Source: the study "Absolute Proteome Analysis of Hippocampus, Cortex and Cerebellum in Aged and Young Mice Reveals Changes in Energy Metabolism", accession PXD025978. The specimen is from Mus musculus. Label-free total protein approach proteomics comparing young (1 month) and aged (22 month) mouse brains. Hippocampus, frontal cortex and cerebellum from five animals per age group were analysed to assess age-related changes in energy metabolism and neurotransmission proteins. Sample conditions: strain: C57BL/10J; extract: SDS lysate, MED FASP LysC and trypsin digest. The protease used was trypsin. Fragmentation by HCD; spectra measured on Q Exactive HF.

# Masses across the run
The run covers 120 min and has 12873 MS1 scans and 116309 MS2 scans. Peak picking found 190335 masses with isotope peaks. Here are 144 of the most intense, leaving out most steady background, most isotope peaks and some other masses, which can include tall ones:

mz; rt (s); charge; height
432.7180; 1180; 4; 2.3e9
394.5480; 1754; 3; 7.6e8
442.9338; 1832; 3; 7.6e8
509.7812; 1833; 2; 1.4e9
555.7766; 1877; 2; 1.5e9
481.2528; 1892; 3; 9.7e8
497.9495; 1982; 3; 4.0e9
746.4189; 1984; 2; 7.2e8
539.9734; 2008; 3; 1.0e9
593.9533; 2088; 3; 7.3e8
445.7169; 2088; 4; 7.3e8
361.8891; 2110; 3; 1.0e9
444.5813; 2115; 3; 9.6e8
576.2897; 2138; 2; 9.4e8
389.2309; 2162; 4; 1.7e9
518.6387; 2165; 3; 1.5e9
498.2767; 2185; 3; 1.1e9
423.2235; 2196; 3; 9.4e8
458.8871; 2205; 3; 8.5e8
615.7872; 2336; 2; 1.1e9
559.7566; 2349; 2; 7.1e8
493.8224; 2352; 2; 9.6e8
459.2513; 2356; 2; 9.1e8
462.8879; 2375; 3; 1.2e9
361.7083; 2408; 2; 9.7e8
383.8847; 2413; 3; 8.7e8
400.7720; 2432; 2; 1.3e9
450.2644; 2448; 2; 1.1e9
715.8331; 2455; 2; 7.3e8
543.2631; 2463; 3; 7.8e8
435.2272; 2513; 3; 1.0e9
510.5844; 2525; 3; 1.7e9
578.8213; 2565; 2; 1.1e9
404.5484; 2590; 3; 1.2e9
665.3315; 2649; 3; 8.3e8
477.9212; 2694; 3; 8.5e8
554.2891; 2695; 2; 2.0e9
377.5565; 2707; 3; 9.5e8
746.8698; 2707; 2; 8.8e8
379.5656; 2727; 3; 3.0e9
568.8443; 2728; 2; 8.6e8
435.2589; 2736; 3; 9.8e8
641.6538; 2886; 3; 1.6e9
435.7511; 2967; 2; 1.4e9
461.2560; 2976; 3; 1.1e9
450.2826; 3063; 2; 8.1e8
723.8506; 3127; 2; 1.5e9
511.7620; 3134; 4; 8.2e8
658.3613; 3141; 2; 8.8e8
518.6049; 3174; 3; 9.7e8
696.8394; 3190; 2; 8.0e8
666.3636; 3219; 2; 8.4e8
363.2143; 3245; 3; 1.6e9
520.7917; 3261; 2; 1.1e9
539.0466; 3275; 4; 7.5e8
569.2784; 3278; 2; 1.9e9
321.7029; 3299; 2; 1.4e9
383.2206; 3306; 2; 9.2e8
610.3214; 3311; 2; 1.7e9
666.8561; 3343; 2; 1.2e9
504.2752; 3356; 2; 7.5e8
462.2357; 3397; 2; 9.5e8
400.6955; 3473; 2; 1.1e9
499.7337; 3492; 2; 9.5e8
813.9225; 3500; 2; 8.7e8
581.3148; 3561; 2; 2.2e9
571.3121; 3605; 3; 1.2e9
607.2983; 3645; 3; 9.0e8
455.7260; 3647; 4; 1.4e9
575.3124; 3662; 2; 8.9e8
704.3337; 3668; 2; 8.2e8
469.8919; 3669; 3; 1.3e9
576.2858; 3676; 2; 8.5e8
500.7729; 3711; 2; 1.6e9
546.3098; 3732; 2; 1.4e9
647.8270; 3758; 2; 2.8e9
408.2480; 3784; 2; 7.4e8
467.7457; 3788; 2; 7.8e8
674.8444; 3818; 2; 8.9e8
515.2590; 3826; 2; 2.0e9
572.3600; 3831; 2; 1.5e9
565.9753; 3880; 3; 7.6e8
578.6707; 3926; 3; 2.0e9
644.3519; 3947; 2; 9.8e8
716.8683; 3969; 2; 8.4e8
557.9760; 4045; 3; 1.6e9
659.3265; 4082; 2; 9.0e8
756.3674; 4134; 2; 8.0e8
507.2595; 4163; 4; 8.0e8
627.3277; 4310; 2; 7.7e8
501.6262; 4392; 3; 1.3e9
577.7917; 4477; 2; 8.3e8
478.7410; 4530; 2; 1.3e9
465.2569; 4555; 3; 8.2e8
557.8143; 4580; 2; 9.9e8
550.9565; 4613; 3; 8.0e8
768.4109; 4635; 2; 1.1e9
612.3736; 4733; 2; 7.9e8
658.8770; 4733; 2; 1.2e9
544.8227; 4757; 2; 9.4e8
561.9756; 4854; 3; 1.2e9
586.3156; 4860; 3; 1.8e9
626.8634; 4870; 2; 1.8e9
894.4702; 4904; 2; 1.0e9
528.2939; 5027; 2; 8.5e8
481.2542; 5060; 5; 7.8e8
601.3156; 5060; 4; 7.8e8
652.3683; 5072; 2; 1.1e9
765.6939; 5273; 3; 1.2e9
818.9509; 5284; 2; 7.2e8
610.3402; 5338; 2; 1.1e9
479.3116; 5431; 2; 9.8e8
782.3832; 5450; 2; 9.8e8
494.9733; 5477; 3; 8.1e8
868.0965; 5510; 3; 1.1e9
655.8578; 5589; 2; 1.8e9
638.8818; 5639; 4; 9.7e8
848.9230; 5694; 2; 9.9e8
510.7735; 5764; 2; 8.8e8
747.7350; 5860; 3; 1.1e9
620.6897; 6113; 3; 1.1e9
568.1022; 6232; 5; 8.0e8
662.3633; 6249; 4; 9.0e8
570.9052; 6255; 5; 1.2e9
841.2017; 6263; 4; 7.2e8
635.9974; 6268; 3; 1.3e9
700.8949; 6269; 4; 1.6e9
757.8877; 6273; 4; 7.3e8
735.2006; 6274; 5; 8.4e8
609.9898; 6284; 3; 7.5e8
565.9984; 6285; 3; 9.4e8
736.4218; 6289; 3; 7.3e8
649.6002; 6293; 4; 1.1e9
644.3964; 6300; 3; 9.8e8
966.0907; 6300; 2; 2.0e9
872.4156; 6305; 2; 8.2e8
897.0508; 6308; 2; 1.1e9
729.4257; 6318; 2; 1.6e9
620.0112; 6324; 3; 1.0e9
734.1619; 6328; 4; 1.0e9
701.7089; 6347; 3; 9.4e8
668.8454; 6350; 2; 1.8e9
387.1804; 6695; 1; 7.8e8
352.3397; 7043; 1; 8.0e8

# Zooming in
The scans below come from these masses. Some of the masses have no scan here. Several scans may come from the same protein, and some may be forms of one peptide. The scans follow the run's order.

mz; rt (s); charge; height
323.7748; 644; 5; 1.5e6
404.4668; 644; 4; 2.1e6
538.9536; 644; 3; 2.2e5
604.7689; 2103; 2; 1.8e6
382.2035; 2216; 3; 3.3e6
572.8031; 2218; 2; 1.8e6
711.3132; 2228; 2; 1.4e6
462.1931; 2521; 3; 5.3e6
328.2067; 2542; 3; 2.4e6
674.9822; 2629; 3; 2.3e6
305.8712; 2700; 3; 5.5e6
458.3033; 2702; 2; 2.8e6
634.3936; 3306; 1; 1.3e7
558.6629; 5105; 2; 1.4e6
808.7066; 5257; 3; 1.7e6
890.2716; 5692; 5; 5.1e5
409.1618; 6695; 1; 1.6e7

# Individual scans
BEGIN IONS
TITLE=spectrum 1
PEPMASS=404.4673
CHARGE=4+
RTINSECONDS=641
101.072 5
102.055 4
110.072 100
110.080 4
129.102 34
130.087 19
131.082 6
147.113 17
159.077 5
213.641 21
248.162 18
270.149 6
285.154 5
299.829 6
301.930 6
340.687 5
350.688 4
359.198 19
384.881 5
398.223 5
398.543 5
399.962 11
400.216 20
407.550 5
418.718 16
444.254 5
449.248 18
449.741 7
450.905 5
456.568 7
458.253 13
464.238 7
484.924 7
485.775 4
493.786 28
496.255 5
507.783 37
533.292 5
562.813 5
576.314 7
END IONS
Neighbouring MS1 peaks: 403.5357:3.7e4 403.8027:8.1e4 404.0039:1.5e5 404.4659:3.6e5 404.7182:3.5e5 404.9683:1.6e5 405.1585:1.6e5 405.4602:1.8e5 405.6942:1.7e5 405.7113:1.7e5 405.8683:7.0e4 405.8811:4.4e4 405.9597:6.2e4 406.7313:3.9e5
Best match: (pyro)-QVRRGHPTVHSETK
Confidence: 90%
Protein: Disintegrin and metalloproteinase domain-containing protein 11 (Adam11, Q9R1V4)
Annotated peaks: 101.072 [imm. Q]; 102.055 [imm. E]; 110.072 [imm. H]; 129.102 [y1-H2O+]; 130.087 [y1-NH3+]; 147.113 [y1+]; 248.162 [y2+]; 350.688 [y6++]; 359.198 [b6++]; 399.962 [precursor-H2O++++]; 400.216 [precursor-NH3++++]; 449.248 [b8-H2O++]; 449.741 [y8++]; 456.568 [b12+++]; 458.253 [b8++]; 464.238 [y4+]; 507.783 [b9++]; 576.314 [b10++]

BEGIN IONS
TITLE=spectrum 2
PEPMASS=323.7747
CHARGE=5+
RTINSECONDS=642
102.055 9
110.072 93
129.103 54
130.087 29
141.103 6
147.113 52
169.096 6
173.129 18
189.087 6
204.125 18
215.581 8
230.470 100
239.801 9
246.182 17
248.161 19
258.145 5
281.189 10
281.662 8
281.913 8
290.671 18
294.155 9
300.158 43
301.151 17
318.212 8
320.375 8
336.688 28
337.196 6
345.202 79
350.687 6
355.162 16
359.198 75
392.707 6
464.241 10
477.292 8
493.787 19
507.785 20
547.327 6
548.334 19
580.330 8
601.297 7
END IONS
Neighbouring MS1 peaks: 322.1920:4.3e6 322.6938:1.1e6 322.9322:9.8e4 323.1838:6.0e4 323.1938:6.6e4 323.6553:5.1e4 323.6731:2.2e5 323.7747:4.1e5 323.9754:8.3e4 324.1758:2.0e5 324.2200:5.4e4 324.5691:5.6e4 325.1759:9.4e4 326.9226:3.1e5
The same neutral mass as scan 1, in a different charge state and at about the same time. Recurring here: that scan's b6++, b9++, y1+, y2+, y4+ and y6++.
Best match: (pyro)-QVRRGHPTVHSETK
Confidence: 99%
Protein: Disintegrin and metalloproteinase domain-containing protein 11 (Adam11, Q9R1V4)
Annotated peaks: 102.055 [imm. E]; 110.072 [imm. H]; 129.103 [y1-H2O+]; 130.087 [y1-NH3+]; 147.113 [y1+]; 239.801 [b6+++]; 248.161 [y2+]; 281.662 [b5-H2O++]; 290.671 [b5++]; 300.158 [y8+++]; 301.151 [y5++]; 320.375 [precursor-NH3^5]; 350.687 [y6++]; 359.198 [b6++]; 464.241 [y4+]; 507.785 [b9++]; 580.330 [b5+]; 601.297 [y5+]

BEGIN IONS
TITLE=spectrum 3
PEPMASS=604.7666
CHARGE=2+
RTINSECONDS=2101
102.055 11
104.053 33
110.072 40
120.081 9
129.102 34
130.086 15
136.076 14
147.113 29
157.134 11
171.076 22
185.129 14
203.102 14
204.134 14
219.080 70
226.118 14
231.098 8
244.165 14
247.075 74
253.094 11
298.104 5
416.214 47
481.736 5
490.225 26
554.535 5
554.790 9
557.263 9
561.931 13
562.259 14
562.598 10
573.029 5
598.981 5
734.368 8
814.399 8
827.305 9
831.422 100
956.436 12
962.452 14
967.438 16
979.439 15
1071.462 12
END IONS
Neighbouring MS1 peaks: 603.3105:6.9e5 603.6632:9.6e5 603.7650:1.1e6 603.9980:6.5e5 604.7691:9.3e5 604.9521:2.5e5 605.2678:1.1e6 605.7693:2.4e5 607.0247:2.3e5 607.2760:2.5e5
Best match: DMMPQTTEQK
Confidence: 90%
Protein: Synergin gamma (Synrg, Q5SV85)
Annotated peaks: 102.055 [imm. E]; 104.053 [imm. M]; 129.102 [y1-H2O+]; 130.086 [y1-NH3+]; 147.113 [y1+]; 203.102 [internal TT]; 219.080 [a2+]; 226.118 [internal PQ]; 231.098 [internal TE]; 247.075 [b2+]; 416.214 [y7++]; 481.736 [y8++]; 734.368 [y6+]; 814.399 [y7-NH3+]; 831.422 [y7+]

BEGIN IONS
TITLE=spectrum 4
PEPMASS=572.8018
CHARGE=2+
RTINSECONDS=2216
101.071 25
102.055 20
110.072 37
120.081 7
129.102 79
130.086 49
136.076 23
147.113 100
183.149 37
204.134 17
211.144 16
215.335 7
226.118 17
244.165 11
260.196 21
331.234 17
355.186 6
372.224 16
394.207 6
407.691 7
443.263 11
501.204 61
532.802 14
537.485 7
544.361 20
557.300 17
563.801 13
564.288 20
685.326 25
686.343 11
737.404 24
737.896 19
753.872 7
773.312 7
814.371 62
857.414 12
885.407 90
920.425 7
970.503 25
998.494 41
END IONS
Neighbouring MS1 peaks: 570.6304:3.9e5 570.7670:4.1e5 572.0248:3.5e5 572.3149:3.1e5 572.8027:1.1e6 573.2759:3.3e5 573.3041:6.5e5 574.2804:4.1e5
Best match: NRDDALEAIK
Confidence: 99%
Protein: Synergin gamma (Synrg, Q5SV85)
Annotated peaks: 102.055 [imm. E]; 129.102 [y1-H2O+]; 130.086 [y1-NH3+]; 147.113 [y1+]; 260.196 [y2+]; 331.234 [y3+]; 407.691 [b7++]; 501.204 [b4+]; 563.801 [precursor-H2O++]; 564.288 [precursor-NH3++]; 685.326 [b6+]; 814.371 [b7+]; 857.414 [a8+]; 885.407 [b8+]; 970.503 [a9+]; 998.494 [b9+]

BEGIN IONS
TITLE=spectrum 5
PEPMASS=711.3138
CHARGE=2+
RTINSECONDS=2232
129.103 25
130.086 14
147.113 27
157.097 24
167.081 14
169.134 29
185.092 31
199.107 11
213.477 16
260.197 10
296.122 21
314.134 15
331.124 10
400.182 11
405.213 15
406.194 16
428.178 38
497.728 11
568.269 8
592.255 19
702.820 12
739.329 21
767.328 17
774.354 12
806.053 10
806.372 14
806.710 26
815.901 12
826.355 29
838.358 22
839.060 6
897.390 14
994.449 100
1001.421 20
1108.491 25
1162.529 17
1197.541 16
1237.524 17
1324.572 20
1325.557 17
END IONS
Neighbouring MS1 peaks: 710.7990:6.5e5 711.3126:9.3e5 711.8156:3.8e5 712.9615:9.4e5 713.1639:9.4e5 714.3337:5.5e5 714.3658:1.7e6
Best match: PSENPASFGESGDK
Confidence: 99%
Protein: Synergin gamma (Synrg, Q5SV85)
Annotated peaks: 129.103 [y1-H2O+]; 130.086 [y1-NH3+]; 147.113 [y1+]; 157.097 [a2+]; 167.081 [b2-H2O+]; 185.092 [b2+]; 296.122 [b3-H2O+]; 314.134 [b3+]; 331.124 [internal SEN]; 400.182 [a4+]; 406.194 [y4+]; 428.178 [b4+]; 497.728 [y10++]; 592.255 [y6+]; 739.329 [y7+]; 826.355 [y8+]; 897.390 [y9+]; 994.449 [y10+]; 1108.491 [y11+]; 1237.524 [y12+]; 1324.572 [y13+]

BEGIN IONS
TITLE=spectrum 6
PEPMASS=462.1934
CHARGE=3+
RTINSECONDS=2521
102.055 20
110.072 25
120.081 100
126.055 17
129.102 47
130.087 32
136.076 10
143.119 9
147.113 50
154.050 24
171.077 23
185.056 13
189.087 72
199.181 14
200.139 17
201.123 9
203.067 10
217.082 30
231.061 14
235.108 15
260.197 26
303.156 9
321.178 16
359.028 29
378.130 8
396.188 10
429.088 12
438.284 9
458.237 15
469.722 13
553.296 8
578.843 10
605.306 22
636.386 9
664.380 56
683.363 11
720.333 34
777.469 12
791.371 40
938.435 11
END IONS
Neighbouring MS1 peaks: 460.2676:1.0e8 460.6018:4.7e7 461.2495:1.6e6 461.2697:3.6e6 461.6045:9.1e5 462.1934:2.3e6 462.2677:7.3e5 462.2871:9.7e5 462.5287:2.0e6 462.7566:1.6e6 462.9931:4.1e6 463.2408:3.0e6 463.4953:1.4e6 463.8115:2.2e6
Best match: SEDDFADFHSSK
Confidence: 99%
Protein: Synergin gamma (Synrg, Q5SV85)
Annotated peaks: 102.055 [imm. E]; 110.072 [imm. H]; 120.081 [imm. F]; 129.102 [y1-H2O+]; 130.087 [y1-NH3+]; 147.113 [y1+]; 189.087 [a2+]; 203.067 [internal DD-CO]; 217.082 [b2+]; 231.061 [internal DD]; 303.156 [y5++]; 321.178 [y3+]; 378.130 [internal DDF]; 396.188 [y7++]; 458.237 [y4+]; 469.722 [y8++]; 605.306 [y5+]; 720.333 [y6+]; 791.371 [y7+]; 938.435 [y8+]

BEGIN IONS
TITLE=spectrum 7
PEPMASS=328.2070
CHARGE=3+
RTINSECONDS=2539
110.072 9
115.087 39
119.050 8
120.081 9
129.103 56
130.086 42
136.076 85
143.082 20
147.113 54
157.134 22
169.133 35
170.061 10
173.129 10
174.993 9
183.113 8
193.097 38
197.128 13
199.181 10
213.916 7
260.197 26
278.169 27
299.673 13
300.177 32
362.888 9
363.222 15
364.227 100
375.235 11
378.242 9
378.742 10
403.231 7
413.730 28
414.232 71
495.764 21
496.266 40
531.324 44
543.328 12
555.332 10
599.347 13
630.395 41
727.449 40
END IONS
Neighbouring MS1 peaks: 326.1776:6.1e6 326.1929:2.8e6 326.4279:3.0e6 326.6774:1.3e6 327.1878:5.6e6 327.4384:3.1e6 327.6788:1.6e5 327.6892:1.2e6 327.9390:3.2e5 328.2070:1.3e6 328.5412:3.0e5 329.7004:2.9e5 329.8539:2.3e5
Best match: AALPVIRDK
Confidence: 99%
Protein: Synergin gamma (Synrg, Q5SV85)
Annotated peaks: 115.087 [a2+]; 129.103 [y1-H2O+]; 130.086 [y1-NH3+]; 143.082 [b2+]; 147.113 [y1+]; 364.227 [y6++]; 531.324 [y4+]; 630.395 [y5+]; 727.449 [y6+]

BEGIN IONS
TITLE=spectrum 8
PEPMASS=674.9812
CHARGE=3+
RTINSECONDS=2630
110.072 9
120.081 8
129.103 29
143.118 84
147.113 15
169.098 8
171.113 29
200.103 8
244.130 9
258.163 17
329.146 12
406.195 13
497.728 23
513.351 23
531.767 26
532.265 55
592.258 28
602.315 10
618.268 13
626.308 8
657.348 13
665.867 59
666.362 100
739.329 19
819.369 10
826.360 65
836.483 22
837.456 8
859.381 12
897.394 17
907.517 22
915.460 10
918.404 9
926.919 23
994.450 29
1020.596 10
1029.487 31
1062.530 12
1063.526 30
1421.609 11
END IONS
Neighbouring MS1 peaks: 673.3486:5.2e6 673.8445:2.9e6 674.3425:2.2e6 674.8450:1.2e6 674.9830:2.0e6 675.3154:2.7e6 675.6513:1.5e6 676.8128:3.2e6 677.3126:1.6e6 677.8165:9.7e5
Relative to scan 5, the neutral mass is about 601.31 Da heavier. Shared peaks include scan 5's y1+, y4+, y6+, y7+, y8+, y9+, y10+ and y10++. Moved by the same mass: scan 5's b4+ to 1029.487 (b10+ here).
Best match: GISTDKPSENPASFGESGDK
Confidence: 99%
Protein: Synergin gamma (Synrg, Q5SV85)
Annotated peaks: 120.081 [imm. F]; 129.103 [y1-H2O+]; 143.118 [a2+]; 147.113 [y1+]; 169.098 [internal PA]; 171.113 [b2+]; 244.130 [y2-H2O+]; 406.195 [y4+]; 497.728 [y10++]; 592.258 [y6+]; 602.315 [b6+]; 739.329 [y7+]; 826.360 [y8+]; 897.394 [y9+]; 918.404 [y18-NH3++]; 926.919 [y18++]; 994.450 [y10+]; 1029.487 [b10+]; 1421.609 [y14+]

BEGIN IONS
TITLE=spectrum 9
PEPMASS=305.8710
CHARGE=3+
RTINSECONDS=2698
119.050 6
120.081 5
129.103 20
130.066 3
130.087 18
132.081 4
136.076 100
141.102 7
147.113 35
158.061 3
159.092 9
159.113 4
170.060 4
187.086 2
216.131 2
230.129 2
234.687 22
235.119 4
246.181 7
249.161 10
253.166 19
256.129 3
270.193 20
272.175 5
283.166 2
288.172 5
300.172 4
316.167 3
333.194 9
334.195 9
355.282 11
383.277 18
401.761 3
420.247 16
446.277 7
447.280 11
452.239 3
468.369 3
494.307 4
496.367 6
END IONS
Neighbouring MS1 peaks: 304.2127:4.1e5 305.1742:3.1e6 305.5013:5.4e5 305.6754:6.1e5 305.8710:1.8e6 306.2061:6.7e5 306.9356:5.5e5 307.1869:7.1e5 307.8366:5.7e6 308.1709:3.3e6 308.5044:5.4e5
Best match: LRLLSSVK
Confidence: 99%
Protein: Synergin gamma (Synrg, Q5SV85)
Annotated peaks: 129.103 [y1-H2O+]; 130.087 [y1-NH3+]; 147.113 [y1+]; 246.181 [y2+]; 253.166 [b2-NH3+]; 270.193 [b2+]; 355.282 [a3+]; 383.277 [b3+]; 401.761 [y7++]; 420.247 [y4+]; 468.369 [a4+]; 496.367 [b4+]

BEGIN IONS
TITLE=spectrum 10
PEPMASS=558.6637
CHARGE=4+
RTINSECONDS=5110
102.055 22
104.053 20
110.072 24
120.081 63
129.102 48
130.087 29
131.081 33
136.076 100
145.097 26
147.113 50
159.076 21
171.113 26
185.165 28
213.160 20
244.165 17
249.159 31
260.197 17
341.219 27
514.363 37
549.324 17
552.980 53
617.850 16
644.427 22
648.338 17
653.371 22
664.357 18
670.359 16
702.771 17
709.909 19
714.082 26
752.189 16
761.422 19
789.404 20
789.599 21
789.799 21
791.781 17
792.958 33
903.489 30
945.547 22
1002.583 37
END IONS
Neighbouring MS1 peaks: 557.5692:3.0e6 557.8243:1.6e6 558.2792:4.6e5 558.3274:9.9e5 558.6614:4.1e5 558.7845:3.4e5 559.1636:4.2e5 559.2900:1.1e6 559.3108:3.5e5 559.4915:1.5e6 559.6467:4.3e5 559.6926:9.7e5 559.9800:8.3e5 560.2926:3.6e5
Best match: not identified

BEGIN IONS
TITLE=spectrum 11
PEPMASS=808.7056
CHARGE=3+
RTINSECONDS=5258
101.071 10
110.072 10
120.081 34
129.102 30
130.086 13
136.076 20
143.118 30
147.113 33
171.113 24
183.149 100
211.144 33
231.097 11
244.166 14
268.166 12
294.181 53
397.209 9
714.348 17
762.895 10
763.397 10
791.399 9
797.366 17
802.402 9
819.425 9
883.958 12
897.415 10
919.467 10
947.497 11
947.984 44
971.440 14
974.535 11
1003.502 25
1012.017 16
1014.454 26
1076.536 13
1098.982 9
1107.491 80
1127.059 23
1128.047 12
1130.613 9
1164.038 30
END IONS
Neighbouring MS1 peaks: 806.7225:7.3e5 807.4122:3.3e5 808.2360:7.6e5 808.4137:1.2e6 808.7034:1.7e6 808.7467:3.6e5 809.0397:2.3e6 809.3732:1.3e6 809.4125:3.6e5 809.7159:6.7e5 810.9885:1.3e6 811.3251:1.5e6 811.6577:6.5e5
Best match: PLGESFAEFRSTGTDDGFTDFK
Confidence: 90%
Protein: Synergin gamma (Synrg, Q5SV85)
Annotated peaks: 120.081 [imm. F]; 129.102 [y1-H2O+]; 130.086 [y1-NH3+]; 143.118 [internal LG-CO]; 147.113 [y1+]; 171.113 [internal LG]; 183.149 [a2+]; 211.144 [b2+]; 268.166 [b3+]; 294.181 [y2+]; 397.209 [b4+]; 714.348 [y6+]; 797.366 [y14++]; 897.415 [y16++]; 1014.454 [y18++]; 1098.982 [y20-NH3++]; 1107.491 [y20++]; 1164.038 [y21++]

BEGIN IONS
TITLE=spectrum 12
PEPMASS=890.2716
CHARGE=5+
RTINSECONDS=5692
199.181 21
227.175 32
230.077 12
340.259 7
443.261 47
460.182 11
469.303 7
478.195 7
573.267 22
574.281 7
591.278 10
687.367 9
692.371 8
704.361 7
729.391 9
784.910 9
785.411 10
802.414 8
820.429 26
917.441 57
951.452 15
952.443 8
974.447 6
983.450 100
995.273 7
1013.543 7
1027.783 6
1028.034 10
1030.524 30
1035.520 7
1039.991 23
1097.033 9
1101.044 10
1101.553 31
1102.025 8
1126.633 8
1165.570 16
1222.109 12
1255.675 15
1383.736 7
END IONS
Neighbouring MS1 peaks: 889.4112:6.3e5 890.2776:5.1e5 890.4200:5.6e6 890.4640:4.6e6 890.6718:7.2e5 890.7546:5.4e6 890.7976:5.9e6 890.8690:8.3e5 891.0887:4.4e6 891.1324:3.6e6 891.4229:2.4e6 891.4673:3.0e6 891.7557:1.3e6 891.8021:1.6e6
Best match: unknown
Some peaks fit a peptide that may have been co-isolated: LLIEMEQRLEQGQAIDDLMPAQK (3+), giving 227.175 [b2+]; 340.259 [b3+]; 443.261 [y4+]; 469.303 [b4+]; 802.414 [y7+]; 917.441 [y8+]; 1013.543 [b8+]; 1030.524 [y9+]; 1126.633 [b9+]; 1255.675 [b10+]; 1383.736 [b11+]

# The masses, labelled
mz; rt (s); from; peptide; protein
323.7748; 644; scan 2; (pyro)-QVRRGHPTVHSETK; Adam11
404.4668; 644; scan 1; (pyro)-QVRRGHPTVHSETK; Adam11
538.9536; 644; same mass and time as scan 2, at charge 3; (pyro)-QVRRGHPTVHSETK; Adam11
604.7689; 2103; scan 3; DMMPQTTEQK; Synrg
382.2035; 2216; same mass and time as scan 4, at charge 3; NRDDALEAIK; Synrg
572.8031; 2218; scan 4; NRDDALEAIK; Synrg
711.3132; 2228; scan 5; PSENPASFGESGDK; Synrg
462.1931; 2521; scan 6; SEDDFADFHSSK; Synrg
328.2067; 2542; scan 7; AALPVIRDK; Synrg
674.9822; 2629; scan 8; GISTDKPSENPASFGESGDK; Synrg
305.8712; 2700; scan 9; LRLLSSVK; Synrg
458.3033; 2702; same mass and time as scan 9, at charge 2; LRLLSSVK; Synrg
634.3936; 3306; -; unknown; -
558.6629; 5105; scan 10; unknown; -
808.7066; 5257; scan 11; PLGESFAEFRSTGTDDGFTDFK; Synrg
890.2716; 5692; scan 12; unknown; -
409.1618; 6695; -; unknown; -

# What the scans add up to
- Scans 3, 4, 5, 6, 7, 8, 9 and 11: 8 peptides of Synergin gamma (Synrg, Q5SV85). These scans cover residues 148-155, 162-171, 515-534, 549-570, 764-775, 961-970 and 1097-1105 of its 1306 residues.